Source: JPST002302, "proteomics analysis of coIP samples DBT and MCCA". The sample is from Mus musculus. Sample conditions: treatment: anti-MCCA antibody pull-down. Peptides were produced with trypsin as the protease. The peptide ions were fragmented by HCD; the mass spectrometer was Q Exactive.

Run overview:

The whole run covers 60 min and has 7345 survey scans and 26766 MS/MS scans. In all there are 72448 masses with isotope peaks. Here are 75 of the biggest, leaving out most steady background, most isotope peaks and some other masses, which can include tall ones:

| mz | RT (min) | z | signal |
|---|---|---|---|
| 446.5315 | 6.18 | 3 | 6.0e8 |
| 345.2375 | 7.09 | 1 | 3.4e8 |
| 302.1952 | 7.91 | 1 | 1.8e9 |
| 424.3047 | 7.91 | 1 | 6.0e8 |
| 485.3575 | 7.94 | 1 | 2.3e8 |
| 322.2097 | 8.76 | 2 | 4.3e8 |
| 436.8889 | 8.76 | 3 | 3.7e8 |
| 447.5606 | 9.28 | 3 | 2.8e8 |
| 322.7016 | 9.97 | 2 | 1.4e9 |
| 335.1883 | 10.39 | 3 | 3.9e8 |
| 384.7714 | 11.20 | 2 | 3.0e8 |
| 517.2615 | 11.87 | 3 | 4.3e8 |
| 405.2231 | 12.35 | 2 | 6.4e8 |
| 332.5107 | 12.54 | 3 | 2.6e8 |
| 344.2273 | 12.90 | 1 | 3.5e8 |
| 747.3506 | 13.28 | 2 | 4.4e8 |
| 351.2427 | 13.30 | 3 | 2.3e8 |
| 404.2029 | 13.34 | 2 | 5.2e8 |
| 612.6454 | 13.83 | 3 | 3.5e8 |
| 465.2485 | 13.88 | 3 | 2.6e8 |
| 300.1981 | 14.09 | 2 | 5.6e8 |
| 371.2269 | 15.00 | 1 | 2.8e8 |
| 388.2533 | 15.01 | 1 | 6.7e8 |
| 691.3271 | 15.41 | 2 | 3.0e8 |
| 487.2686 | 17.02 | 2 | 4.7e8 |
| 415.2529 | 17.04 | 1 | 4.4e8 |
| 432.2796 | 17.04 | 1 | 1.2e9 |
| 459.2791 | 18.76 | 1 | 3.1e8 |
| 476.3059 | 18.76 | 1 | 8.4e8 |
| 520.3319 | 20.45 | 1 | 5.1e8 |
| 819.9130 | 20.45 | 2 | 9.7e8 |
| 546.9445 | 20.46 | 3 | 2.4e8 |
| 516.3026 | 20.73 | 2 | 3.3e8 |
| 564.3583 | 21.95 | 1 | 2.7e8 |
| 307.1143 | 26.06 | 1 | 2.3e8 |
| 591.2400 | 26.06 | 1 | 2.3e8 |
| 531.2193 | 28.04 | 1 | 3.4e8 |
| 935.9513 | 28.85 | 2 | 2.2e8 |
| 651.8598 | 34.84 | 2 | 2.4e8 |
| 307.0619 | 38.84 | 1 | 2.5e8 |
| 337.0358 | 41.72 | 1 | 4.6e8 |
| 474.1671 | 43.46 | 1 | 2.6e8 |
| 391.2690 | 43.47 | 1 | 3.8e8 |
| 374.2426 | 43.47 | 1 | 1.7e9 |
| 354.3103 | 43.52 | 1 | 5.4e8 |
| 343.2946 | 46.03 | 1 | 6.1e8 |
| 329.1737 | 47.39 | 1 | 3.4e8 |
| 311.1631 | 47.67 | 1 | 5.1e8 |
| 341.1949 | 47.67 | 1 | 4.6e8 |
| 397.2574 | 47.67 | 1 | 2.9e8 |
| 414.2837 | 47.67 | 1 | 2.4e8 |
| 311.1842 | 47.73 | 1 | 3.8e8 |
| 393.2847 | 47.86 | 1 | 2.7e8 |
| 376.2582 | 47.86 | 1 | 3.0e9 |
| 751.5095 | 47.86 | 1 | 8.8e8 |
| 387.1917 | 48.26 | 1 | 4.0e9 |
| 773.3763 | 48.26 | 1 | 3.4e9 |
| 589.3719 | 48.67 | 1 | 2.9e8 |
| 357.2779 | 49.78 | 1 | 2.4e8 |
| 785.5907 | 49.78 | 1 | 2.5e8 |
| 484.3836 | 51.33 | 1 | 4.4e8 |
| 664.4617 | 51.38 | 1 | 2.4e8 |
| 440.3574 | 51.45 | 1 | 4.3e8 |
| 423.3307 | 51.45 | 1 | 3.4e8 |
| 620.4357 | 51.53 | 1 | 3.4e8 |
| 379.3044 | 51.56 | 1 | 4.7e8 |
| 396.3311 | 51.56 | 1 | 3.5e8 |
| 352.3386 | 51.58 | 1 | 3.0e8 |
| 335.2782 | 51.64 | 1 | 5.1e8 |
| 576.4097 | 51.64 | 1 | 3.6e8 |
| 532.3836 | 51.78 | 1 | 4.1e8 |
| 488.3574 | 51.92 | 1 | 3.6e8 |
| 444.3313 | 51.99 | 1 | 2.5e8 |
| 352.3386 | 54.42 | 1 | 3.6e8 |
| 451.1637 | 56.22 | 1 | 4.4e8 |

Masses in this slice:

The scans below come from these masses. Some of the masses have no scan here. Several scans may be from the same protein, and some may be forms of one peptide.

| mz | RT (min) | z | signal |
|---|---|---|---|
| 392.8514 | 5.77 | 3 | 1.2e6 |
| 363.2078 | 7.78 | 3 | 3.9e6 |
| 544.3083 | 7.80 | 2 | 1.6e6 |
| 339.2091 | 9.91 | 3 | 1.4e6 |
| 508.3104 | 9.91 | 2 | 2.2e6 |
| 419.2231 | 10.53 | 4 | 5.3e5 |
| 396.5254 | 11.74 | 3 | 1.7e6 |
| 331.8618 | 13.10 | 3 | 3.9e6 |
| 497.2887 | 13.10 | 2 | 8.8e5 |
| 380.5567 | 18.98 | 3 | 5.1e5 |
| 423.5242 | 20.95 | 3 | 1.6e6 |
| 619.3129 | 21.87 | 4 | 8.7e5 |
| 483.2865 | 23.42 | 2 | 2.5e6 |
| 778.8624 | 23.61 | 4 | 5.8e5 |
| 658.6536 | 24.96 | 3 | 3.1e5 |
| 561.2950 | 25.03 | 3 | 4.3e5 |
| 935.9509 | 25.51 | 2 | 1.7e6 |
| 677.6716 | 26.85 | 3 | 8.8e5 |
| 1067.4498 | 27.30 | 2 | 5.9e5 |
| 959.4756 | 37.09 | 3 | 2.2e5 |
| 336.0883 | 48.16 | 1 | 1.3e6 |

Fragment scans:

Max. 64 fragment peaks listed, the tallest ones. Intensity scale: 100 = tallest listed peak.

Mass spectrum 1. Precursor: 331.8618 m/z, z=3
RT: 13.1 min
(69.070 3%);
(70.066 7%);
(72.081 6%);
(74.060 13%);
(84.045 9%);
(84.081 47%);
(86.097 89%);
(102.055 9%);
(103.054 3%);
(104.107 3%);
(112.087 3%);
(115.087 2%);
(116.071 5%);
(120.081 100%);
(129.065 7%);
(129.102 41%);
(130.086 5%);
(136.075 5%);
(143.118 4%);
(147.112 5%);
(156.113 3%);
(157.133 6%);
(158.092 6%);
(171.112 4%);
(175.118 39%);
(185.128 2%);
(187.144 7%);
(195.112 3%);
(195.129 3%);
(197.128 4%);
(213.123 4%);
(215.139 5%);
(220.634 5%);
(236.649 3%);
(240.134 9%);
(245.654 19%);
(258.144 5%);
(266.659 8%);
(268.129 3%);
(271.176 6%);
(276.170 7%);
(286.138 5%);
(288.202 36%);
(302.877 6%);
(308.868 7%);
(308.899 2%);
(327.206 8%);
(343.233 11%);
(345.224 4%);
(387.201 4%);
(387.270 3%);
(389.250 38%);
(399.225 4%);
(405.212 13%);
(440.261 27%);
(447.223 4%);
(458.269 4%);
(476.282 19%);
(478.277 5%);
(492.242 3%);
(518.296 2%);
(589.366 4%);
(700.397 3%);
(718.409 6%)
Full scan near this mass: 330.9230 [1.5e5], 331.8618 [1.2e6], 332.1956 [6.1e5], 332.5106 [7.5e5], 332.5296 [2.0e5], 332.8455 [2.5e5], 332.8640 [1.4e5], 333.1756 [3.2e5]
Top hit: FKELSTLR
Match probability: 0.99
Protein: Spectrin alpha chain, non-erythrocytic 1 (Sptan1, P16546)
Ions assigned: {"y1": 175.118, "y2": 288.202, "y3": 389.250, "y3++": 195.129, "y4": 476.282, "y5": 589.366, "y5+++": 197.128, "y6": 718.409, "b2": 276.170, "b3": 405.212, "b4": 518.296, "y1-NH3": 158.092, "y2-NH3": 271.176, "y4-H2O": 458.269, "y6-H2O": 700.397, "b3-H2O": 387.201, "internal TL-CO": 187.144, "internal TL": 215.139, "internal KE-H2O": 240.134, "internal KE": 258.144, "immonium T": 74.060, "immonium E-H2O": 84.045, "immonium K-NH3": 84.081, "immonium L/I": 86.097, "immonium E": 102.055, "immonium R-NH3": 112.087, "immonium F": 120.081}

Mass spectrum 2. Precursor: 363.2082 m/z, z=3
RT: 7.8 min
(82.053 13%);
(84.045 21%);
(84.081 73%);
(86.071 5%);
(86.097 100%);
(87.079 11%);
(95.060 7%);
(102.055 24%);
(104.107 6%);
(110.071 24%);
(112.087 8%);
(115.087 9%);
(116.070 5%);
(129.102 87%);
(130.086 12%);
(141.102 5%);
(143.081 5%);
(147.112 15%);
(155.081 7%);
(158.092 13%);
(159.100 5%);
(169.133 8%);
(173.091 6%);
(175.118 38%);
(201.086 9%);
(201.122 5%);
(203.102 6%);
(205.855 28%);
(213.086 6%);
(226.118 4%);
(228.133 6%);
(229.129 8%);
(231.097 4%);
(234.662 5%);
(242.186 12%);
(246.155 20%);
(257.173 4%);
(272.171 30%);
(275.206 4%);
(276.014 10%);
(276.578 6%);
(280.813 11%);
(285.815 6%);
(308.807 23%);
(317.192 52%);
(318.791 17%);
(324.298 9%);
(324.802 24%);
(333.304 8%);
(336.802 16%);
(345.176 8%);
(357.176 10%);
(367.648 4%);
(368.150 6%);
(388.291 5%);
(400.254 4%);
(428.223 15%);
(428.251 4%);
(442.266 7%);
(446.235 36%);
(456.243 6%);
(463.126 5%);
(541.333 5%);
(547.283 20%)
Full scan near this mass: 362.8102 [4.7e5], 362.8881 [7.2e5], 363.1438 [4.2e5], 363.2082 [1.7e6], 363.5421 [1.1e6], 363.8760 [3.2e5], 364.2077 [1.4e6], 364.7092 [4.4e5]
Top hit: LKAEVTEAAR
Match probability: 0.98
Protein: Plectin (Plec, Q9QXS1)
Ions assigned: {"y1": 175.118, "y2": 246.155, "y3": 317.192, "y3++": 159.100, "y4": 446.235, "y5": 547.283, "b2": 242.186, "b4": 442.266, "b5": 541.333, "y1-NH3": 158.092, "y2-NH3": 229.129, "y4-H2O": 428.223, "internal KAEV": 428.251, "immonium E-H2O": 84.045, "immonium K-NH3": 84.081, "immonium L/I": 86.097, "immonium E": 102.055, "immonium R-NH3": 112.087}

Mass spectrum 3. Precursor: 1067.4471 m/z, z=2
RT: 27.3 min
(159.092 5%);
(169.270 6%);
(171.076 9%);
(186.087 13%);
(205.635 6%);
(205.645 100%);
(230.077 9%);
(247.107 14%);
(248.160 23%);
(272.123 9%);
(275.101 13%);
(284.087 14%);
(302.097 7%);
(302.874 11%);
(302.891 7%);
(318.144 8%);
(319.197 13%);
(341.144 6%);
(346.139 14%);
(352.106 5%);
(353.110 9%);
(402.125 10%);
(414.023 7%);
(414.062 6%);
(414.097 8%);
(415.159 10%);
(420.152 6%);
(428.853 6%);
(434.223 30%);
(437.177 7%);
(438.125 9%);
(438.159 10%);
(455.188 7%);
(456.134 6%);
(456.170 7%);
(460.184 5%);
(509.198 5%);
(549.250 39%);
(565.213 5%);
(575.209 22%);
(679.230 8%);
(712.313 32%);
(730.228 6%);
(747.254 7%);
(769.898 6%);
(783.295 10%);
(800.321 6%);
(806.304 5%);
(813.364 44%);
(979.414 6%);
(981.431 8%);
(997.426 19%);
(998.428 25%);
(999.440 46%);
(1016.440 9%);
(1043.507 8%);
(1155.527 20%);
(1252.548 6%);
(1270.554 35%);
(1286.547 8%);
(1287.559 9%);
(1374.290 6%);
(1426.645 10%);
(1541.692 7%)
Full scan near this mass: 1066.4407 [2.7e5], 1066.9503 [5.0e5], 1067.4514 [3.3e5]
Top hit: unidentified
A peptide near this m/z would explain some peaks: QYANDNGVDGVWTYDDATK [z=2] - y2 248.160, y3 319.197, y4 434.223, y5 549.250, y6 712.313, y7 813.364, y8 999.440, y10 1155.527, y11 1270.554, y13 1426.645

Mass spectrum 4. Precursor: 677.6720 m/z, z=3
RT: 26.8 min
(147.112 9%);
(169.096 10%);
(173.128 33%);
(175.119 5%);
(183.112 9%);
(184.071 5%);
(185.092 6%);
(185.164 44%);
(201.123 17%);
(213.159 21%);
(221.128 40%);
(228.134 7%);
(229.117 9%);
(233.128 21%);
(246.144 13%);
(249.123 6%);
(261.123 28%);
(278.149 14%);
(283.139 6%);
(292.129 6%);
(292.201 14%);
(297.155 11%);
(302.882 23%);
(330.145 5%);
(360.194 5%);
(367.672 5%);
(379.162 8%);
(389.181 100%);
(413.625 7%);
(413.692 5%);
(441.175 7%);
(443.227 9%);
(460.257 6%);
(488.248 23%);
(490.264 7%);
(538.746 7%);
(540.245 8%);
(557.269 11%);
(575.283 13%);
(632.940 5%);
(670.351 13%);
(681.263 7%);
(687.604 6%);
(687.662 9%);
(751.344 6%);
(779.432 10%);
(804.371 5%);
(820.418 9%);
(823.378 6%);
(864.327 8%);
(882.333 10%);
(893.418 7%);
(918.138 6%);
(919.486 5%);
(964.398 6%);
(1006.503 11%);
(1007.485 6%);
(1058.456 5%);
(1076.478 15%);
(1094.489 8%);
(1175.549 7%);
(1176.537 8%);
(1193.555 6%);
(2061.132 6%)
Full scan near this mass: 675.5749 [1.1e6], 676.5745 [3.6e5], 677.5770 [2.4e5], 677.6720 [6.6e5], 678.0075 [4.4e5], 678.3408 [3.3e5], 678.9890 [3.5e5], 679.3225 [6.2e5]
Top hit: no peptide assigned

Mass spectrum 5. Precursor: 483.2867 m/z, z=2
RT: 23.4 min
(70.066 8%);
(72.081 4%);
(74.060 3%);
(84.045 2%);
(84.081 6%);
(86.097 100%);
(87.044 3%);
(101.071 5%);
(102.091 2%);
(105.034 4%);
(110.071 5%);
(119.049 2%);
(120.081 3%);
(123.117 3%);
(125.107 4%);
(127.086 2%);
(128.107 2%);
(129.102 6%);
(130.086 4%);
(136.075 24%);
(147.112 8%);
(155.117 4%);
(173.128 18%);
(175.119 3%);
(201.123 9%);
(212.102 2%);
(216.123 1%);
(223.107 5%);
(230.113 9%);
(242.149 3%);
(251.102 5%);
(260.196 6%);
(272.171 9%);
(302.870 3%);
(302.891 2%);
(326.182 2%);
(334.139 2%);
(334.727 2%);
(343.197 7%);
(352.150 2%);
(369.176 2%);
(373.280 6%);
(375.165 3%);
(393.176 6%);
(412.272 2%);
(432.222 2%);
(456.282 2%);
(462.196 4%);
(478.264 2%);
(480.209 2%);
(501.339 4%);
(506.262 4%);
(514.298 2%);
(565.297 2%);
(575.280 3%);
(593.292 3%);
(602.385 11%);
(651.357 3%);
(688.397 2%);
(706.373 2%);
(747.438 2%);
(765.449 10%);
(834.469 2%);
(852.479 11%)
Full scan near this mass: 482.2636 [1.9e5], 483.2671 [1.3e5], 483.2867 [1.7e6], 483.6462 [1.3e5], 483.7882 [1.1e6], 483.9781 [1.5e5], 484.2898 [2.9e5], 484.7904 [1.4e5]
Top hit: LSYTQLLK
Match probability: 0.99
Protein: Plectin (Plec, Q9QXS1)
Ions assigned: {"y1": 147.112, "y2": 260.196, "y3": 373.280, "y4": 501.339, "y5": 602.385, "y6": 765.449, "y7": 852.479, "b2": 201.123, "b5": 593.292, "b6": 706.373, "y1-H2O": 129.102, "y1-NH3": 130.086, "y6-H2O": 747.438, "y7-H2O": 834.469, "b5-H2O": 575.280, "a2": 173.128, "a5": 565.297, "internal TQ-H2O": 212.102, "internal SY-CO": 223.107, "internal TQ": 230.113, "internal QL": 242.149, "internal SY": 251.102, "internal SYT-H2O": 334.139, "internal TQL": 343.197, "internal SYT": 352.150, "internal YTQ-H2O": 375.165, "internal YTQ": 393.176, "internal TQLL": 456.282, "internal SYTQ": 480.209, "internal YTQL": 506.262, "immonium T": 74.060, "immonium Q-NH3": 84.045, "immonium K-NH3": 84.081, "immonium L/I": 86.097, "immonium Q": 101.071, "immonium Y": 136.075}

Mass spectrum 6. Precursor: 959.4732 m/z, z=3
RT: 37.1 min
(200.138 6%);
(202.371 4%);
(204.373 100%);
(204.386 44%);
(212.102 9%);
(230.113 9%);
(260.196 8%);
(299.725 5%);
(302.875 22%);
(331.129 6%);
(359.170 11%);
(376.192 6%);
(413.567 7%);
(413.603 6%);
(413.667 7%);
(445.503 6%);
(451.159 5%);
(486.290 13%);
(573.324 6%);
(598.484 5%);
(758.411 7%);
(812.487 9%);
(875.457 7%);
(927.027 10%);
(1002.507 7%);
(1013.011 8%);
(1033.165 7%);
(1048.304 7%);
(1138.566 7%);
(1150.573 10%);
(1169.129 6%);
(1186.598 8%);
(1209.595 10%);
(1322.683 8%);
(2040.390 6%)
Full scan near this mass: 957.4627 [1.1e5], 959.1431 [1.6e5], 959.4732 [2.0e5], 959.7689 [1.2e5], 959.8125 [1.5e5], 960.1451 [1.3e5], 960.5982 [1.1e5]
Top hit: AGTFQAFEQFGQQLLAHGHYASPEIK isolated at M+1
Match probability: 0.25
Could also be: AGTFQAFEQFGQQ(+0.98)LLAHGHYASPEIK - 0.25; AGTFQAFEQFGQ(+0.98)QLLAHGHYASPEIK - 0.25; AGTFQAFEQ(+0.98)FGQQLLAHGHYASPEIK - 0.10; something else - 0.15
Protein: Spectrin alpha chain, non-erythrocytic 1 (Sptan1, P16546)
Ions assigned (top candidate): {"y2": 260.196, "y4": 486.290, "y5": 573.324, "y10": 1138.566, "y11": 1209.595, "y12": 1322.683, "y20++": 1150.573, "b3": 230.113, "b3-H2O": 212.102, "b4-H2O": 359.170}

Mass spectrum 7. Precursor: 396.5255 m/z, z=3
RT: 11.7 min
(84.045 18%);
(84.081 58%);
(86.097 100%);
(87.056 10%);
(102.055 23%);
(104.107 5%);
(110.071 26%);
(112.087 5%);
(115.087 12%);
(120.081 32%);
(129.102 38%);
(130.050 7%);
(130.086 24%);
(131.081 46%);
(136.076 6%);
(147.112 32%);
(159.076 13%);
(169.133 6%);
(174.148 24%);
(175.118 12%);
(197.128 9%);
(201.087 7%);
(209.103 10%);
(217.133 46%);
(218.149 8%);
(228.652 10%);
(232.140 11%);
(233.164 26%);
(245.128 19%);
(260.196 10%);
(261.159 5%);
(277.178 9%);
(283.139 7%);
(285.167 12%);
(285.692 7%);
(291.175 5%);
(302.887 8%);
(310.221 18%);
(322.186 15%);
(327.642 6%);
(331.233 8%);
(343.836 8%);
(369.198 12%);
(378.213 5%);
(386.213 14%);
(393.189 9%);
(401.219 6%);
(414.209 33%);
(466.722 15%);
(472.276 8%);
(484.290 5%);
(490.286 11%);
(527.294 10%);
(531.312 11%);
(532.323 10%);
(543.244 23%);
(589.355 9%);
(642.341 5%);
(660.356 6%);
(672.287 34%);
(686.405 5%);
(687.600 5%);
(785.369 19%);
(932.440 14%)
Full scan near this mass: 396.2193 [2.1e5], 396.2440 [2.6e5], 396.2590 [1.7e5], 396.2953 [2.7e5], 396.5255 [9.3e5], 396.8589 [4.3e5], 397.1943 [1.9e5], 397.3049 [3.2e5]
Top hit: SAPFIEC(+71.04)HGR
Match probability: 0.90
Protein: Collagen alpha-1(IV) chain (Col4a1, P02463)
Ions assigned: {"y1": 175.118, "y2": 232.140, "y3": 369.198, "y4": 543.244, "y5": 672.287, "y6": 785.369, "y6++": 393.189, "y7": 932.440, "y7++": 466.722, "y8+++": 343.836, "b2": 159.076, "y5-H2O++": 327.642, "a2": 131.081, "immonium E-H2O": 84.045, "immonium L/I": 86.097, "immonium E": 102.055, "immonium H": 110.071, "immonium R-NH3": 112.087, "immonium F": 120.081}

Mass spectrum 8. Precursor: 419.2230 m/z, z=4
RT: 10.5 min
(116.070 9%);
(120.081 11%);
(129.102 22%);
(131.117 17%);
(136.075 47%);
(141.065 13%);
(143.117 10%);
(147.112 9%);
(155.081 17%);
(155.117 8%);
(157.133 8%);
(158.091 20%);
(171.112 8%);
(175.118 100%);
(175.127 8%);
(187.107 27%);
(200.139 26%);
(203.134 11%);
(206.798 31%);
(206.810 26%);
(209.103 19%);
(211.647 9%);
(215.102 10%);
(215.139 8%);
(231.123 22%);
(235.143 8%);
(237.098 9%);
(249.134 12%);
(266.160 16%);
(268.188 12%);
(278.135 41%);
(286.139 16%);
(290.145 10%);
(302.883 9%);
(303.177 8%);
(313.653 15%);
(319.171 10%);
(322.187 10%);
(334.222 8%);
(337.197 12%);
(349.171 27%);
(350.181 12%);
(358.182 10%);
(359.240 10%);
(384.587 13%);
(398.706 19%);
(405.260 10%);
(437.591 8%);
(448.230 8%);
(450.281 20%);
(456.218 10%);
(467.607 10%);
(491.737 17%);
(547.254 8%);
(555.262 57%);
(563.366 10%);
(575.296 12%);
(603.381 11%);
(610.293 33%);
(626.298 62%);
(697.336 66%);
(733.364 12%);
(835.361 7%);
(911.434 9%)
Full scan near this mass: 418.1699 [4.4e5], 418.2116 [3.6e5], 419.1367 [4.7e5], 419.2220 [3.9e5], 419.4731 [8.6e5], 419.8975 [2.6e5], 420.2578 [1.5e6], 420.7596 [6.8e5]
Top hit: KHALLEADVAAHQDR
Match probability: 0.99
Protein: Spectrin alpha chain, non-erythrocytic 1 (Sptan1, P16546)
Ions assigned: {"y1": 175.118, "y2": 290.145, "y4": 555.262, "y4++": 278.135, "y5": 626.298, "y5++": 313.653, "y6": 697.336, "y6++": 349.171, "y7++": 398.706, "y8": 911.434, "y8++": 456.218, "y9++": 491.737, "b2": 266.160, "b3": 337.197, "b4": 450.281, "b5": 563.366, "y1-NH3": 158.091, "y10-H2O++": 547.254, "b2-NH3": 249.134, "internal VA-CO": 143.117, "internal VA": 171.112, "internal DV-CO": 187.107, "internal HA": 209.103, "internal DV": 215.102, "internal ADV": 286.139, "internal HAL": 322.187}

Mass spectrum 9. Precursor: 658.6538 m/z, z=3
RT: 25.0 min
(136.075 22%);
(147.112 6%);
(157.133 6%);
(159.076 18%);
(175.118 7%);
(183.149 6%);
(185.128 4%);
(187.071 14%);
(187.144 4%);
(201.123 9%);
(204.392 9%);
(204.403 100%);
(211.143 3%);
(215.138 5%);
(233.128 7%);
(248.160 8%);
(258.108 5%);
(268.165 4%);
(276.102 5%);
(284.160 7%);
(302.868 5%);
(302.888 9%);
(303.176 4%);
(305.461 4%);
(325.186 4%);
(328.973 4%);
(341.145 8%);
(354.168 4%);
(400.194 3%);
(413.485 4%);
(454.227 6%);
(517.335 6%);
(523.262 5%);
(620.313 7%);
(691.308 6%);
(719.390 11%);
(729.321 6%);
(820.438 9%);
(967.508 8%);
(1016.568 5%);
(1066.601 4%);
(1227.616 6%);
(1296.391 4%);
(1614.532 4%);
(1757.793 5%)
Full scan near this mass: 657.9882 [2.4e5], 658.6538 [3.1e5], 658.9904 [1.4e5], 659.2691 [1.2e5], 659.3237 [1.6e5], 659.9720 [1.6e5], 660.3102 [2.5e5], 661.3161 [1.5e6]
Top hit: DAATIM(+15.99)QPYFTSN(+0.98)GLVTK
Match probability: 0.90
Protein: Cytoplasmic dynein 1 heavy chain 1 (Dync1h1, Q9JHU4)
Ions assigned: {"y1": 147.112, "y2": 248.160, "y5": 517.335, "y7": 719.390, "y8": 820.438, "y9": 967.508, "y11": 1227.616, "y17+++": 620.313, "b2": 187.071, "b3": 258.108, "b4-H2O": 341.145, "b5-H2O": 454.227, "b7-H2O": 729.321, "a2": 159.076, "immonium Y": 136.075}

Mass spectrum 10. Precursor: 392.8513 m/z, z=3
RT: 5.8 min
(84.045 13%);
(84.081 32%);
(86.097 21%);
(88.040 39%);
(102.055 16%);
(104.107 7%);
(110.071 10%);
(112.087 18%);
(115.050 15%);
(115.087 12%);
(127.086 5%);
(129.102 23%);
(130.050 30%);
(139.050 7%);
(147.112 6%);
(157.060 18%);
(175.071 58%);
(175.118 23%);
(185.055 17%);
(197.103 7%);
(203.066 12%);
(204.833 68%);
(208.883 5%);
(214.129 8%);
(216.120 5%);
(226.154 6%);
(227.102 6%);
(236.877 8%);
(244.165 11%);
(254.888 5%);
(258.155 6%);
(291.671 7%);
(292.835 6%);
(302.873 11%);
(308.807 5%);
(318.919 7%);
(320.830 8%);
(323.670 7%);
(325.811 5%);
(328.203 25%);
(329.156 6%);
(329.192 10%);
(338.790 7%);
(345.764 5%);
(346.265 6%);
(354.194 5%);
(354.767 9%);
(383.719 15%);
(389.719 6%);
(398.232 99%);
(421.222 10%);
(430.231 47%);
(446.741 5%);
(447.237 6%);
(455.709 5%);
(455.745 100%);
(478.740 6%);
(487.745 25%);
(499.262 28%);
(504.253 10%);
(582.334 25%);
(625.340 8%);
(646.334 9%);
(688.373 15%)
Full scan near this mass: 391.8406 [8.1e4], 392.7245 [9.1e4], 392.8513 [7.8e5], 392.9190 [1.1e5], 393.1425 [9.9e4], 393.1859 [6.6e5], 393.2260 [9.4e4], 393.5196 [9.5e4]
Top hit: DSDGRPQVM(+15.99)R
Match probability: 0.99
Protein: Tenascin XB (Tnxb, A0A5F8MPH8)
Ions assigned: {"y1": 175.118, "y3": 421.222, "y5": 646.334, "y5++": 323.670, "y7++": 430.231, "y8++": 487.745, "b2": 203.066, "y2-CH4SO": 258.155, "y5-CH4SO": 582.334, "y5-CH4SO++": 291.671, "y7-CH4SO++": 398.232, "y8-CH4SO++": 455.745, "y8-H2O++": 478.740, "b2-H2O": 185.055, "a1": 88.040, "a2": 175.071, "internal DGR": 329.156, "immonium Q-NH3": 84.045, "immonium R-NH3": 112.087}

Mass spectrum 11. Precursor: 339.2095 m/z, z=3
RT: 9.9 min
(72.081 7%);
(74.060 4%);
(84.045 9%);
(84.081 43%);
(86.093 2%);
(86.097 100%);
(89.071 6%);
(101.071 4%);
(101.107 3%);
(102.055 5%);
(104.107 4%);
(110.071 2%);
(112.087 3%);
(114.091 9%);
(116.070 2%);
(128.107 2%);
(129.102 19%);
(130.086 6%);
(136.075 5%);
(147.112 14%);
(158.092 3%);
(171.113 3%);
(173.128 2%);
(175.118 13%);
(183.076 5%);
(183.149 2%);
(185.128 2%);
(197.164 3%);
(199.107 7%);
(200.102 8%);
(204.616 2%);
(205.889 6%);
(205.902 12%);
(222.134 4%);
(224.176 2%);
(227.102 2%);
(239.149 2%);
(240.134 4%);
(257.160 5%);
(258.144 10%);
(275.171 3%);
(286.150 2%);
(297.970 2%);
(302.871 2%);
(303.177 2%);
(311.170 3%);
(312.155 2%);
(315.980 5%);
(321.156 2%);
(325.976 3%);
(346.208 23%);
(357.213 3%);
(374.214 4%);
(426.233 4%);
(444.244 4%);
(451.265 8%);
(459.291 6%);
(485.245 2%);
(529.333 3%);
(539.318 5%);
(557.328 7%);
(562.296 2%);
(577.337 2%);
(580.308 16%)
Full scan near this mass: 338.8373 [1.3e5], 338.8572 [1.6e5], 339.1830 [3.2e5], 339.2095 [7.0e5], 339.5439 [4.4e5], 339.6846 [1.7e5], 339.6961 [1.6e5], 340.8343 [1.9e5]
Top hit: KVESLIAQK
Match probability: 0.99
Protein: Laminin subunit beta-1 (Lamb1, P02469)
Ions assigned: {"y1": 147.112, "y1++": 74.060, "y2": 275.171, "y3": 346.208, "y4": 459.291, "b3": 357.213, "b4": 444.244, "b5": 557.328, "y1-H2O": 129.102, "y1-NH3": 130.086, "y2-H2O": 257.160, "y2-NH3": 258.144, "b4-H2O": 426.233, "b5-H2O": 539.318, "a1": 101.107, "a5": 529.333, "internal IA": 185.128, "internal AQ": 200.102, "immonium V": 72.081, "immonium E-H2O": 84.045, "immonium K-NH3": 84.081, "immonium L/I": 86.097, "immonium Q": 101.071, "immonium E": 102.055}

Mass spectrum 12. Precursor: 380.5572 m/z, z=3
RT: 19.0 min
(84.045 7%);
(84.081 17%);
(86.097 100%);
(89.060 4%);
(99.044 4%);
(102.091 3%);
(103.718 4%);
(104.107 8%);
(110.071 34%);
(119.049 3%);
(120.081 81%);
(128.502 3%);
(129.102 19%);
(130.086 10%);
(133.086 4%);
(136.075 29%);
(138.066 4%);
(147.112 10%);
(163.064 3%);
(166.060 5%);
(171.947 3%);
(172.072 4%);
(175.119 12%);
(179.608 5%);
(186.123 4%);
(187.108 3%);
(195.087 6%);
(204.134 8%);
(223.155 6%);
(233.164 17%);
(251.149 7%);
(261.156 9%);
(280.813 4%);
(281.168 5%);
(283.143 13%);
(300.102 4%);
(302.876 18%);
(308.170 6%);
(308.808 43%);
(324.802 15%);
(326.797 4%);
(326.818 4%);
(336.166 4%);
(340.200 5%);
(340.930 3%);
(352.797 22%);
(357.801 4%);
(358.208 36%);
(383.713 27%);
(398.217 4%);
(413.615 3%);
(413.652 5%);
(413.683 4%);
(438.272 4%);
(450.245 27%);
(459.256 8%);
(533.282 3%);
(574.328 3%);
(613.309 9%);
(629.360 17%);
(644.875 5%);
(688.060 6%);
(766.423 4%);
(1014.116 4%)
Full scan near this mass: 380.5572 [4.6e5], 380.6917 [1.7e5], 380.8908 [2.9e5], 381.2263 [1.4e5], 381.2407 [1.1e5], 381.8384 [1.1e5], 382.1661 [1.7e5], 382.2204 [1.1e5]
Top hit: LFLHGITPGGK
Match probability: 0.99
Protein: Tenascin XB (Tnxb, A0A5F8MPH8)
Ions assigned: {"y1": 147.112, "y2": 204.134, "y4": 358.208, "y4++": 179.608, "y5": 459.256, "y7": 629.360, "y8": 766.423, "y8++": 383.713, "b2": 261.156, "y1-H2O": 129.102, "y1-NH3": 130.086, "y2-H2O": 186.123, "y2-NH3": 187.108, "y4-H2O": 340.200, "a2": 233.164, "internal HG": 195.087, "internal LH-CO": 223.155, "internal LH": 251.149, "internal LHG": 308.170, "internal FLH": 398.217, "immonium K-NH3": 84.081, "immonium L/I": 86.097, "immonium H": 110.071, "immonium F": 120.081}

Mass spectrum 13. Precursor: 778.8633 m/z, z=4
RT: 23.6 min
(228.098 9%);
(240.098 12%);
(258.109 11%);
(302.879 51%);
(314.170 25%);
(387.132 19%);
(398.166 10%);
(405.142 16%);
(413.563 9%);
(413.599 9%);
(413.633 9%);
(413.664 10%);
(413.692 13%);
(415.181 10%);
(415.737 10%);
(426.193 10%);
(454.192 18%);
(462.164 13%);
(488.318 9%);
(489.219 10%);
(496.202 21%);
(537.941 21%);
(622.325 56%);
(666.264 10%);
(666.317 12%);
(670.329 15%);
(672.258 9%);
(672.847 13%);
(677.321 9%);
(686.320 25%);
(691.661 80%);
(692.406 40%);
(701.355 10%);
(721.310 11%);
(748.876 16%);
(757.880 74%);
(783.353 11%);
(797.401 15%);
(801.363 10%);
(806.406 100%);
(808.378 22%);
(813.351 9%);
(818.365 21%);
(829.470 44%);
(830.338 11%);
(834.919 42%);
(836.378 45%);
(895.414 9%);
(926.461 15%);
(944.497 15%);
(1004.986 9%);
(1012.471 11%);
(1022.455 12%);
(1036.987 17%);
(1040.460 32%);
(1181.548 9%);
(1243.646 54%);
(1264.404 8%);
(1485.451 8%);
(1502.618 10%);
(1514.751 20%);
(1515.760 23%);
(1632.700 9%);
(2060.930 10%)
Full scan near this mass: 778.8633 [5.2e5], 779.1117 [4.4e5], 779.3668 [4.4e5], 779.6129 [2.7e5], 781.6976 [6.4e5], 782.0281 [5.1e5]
Top hit: GFP(+15.99)GPP(+15.99)GP(+15.99)DGLP(+15.99)GSM(+15.99)GPP(+15.99)GTP(+15.99)SVDHGFLVTR
Match probability: 0.15
Could also be: GFP(+15.99)GP(+15.99)P(+15.99)GPDGLP(+15.99)GSM(+15.99)GPP(+15.99)GTP(+15.99)SVDHGFLVTR - 0.15; something else - 0.70
Same sequence; the site is what is uncertain.
Protein: Collagen alpha-1(IV) chain (Col4a1, P02463), if the peptide is right
Ions assigned (top candidate): {"y4": 488.318, "y6": 692.406, "y7": 829.470, "y8": 944.497, "y11": 1243.646, "y11++": 622.325, "y12++": 672.847, "y13++": 701.355, "y14": 1514.751, "y14++": 757.880, "y15++": 806.406, "y15+++": 537.941, "y16++": 834.919, "y20++": 1036.987, "y20+++": 691.661, "b11": 1040.460, "y14-H2O++": 748.876, "y15-H2O++": 797.401, "y20-CH4SO++": 1004.986, "b11-H2O": 1022.455, "a11": 1012.471, "internal P(+15.99)GS-H2O": 240.098, "internal P(+15.99)GS": 258.109, "internal P(+15.99)GSM(+15.99)": 405.142, "internal P(+15.99)SVD": 415.181, "internal P(+15.99)GSM(+15.99)G": 462.164, "internal PP(+15.99)GP(+15.99)D": 496.202, "y14 isotope": 1515.760}

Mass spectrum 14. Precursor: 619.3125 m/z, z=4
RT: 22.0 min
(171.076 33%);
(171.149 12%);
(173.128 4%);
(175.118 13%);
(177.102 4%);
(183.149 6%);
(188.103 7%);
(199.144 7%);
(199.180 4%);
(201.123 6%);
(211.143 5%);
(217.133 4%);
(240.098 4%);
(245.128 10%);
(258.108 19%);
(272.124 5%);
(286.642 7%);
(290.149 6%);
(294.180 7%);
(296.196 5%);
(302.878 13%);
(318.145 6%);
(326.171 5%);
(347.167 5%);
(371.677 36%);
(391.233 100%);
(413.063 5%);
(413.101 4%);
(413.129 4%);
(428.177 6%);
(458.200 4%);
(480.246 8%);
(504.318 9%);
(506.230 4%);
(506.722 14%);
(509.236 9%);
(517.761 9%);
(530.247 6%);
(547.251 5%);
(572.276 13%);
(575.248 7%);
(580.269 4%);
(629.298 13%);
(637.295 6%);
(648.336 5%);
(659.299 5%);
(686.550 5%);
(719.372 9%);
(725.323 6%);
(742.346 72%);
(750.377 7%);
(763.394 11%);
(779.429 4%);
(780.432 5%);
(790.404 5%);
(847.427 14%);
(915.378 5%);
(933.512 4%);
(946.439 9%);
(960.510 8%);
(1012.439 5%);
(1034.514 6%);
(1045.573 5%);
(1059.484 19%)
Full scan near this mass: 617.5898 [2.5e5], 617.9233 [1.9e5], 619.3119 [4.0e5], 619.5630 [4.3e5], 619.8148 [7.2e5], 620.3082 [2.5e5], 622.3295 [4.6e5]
Top hit: VVPLP(+15.99)GPP(+15.99)GAAGLP(+15.99)GSP(+15.99)GFP(+15.99)GPQGDR
Match probability: 0.30
Could also be: something else - 0.70
Protein: Collagen alpha-1(IV) chain (Col4a1, P02463), if the peptide is right
Ions assigned: {"y1": 175.118, "y3": 347.167, "y5": 572.276, "y5++": 286.642, "y6": 629.298, "y7": 742.346, "y7++": 371.677, "y9": 946.439, "y10": 1059.484, "y10++": 530.247, "b2": 199.144, "b3": 296.196, "b12": 1045.573, "y4-NH3": 458.200, "y7-NH3": 725.323, "b5-H2O": 504.318, "a2": 171.149, "internal P(+15.99)GS-H2O": 240.098, "internal P(+15.99)GS": 258.108, "internal P(+15.99)GF": 318.145, "internal P(+15.99)GSP(+15.99)G": 428.177, "internal P(+15.99)GPP(+15.99)GA": 509.236, "internal P(+15.99)GSP(+15.99)GF": 575.248}

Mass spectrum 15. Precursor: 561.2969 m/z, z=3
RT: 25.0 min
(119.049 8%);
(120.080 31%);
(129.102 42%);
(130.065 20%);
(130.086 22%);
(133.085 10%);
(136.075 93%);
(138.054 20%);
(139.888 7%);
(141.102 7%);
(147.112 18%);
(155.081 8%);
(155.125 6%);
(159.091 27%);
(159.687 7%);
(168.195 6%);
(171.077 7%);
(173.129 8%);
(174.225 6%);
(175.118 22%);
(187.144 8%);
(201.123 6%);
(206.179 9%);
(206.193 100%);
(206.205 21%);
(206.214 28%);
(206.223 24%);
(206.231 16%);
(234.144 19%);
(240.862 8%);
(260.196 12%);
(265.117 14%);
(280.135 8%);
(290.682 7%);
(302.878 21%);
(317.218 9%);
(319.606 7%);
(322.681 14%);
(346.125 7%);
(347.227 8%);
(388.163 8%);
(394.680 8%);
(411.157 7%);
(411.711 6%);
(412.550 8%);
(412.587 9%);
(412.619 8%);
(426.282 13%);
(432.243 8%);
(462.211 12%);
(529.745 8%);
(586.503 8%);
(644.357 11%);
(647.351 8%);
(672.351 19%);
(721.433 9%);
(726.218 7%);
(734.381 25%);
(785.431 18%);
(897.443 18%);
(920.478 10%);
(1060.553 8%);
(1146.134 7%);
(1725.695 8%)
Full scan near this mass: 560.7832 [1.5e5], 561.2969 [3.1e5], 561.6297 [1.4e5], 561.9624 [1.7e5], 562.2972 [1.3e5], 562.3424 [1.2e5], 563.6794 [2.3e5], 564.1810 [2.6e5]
Top hit: AM(+15.99)SRPILYSNWLSK
Match probability: 0.98
Protein: Cytoplasmic dynein 1 heavy chain 1 (Dync1h1, Q9JHU4)
Ions assigned: {"y1": 147.112, "y2": 234.144, "y3": 347.227, "y5": 647.351, "y6": 734.381, "y7": 897.443, "b4": 462.211, "b5++": 280.135, "b6": 672.351, "b7": 785.431, "y1-H2O": 129.102, "y1-NH3": 130.086, "b2-CH4SO": 155.081, "b7-CH4SO": 721.433, "a6": 644.357, "internal SNW": 388.163, "immonium Y": 136.075, "immonium W": 159.091}

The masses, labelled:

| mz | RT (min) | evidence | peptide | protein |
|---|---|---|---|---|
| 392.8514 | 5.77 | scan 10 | DSDGRPQVM(+15.99)R | Tnxb |
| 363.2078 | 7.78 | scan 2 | LKAEVTEAAR | Plec |
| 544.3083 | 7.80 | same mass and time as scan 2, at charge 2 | LKAEVTEAAR | Plec |
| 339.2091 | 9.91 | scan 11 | KVESLIAQK | Lamb1 |
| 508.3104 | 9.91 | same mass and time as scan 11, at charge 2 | KVESLIAQK | Lamb1 |
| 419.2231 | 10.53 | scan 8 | KHALLEADVAAHQDR | Sptan1 |
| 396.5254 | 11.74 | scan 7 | SAPFIEC(+71.04)HGR | Col4a1 |
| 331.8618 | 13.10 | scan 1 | FKELSTLR | Sptan1 |
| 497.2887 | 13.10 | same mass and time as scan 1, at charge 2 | FKELSTLR | Sptan1 |
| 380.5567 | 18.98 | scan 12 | LFLHGITPGGK | Tnxb |
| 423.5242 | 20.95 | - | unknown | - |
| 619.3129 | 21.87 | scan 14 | VVPLP(+15.99)GPP(+15.99)GAAGLP(+15.99)GSP(+15.99)GFP(+15.99)GPQGDR (only a guess) | Col4a1, if the peptide is right |
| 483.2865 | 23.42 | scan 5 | LSYTQLLK | Plec |
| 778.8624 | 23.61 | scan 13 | GFP(+15.99)GPP(+15.99)GP(+15.99)DGLP(+15.99)GSM(+15.99)GPP(+15.99)GTP(+15.99)SVDHGFLVTR (only a guess) | Col4a1, if the peptide is right |
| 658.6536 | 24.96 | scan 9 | DAATIM(+15.99)QPYFTSN(+0.98)GLVTK | Dync1h1 |
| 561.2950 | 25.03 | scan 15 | AM(+15.99)SRPILYSNWLSK | Dync1h1 |
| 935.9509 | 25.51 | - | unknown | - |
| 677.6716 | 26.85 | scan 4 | unknown | - |
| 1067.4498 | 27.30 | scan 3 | unknown | - |
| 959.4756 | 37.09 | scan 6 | AGTFQAFEQFGQQLLAHGHYASPEIK isolated at M+1 (modification uncertain) | Sptan1 |
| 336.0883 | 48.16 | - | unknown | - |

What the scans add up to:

- Scans 1, 6 and 8: 3 peptides of Spectrin alpha chain, non-erythrocytic 1 (Sptan1, P16546). These scans cover residues 29-36, 719-733 and 1392-1417 of its 2472 residues.
- Scans 2 and 5: 2 peptides of Plectin (Plec, Q9QXS1). These scans cover residues 2357-2366 and 3999-4006 of its 4691 residues.
- Scans 9 and 15: 2 peptides of Cytoplasmic dynein 1 heavy chain 1 (Dync1h1, Q9JHU4). These scans cover residues 2416-2433 and 2864-2877 of its 4644 residues.
- Scans 10 and 12: 2 peptides of Tenascin XB (Tnxb, A0A5F8MPH8). These scans cover residues 1257-1267 and 2453-2462 of its 4356 residues.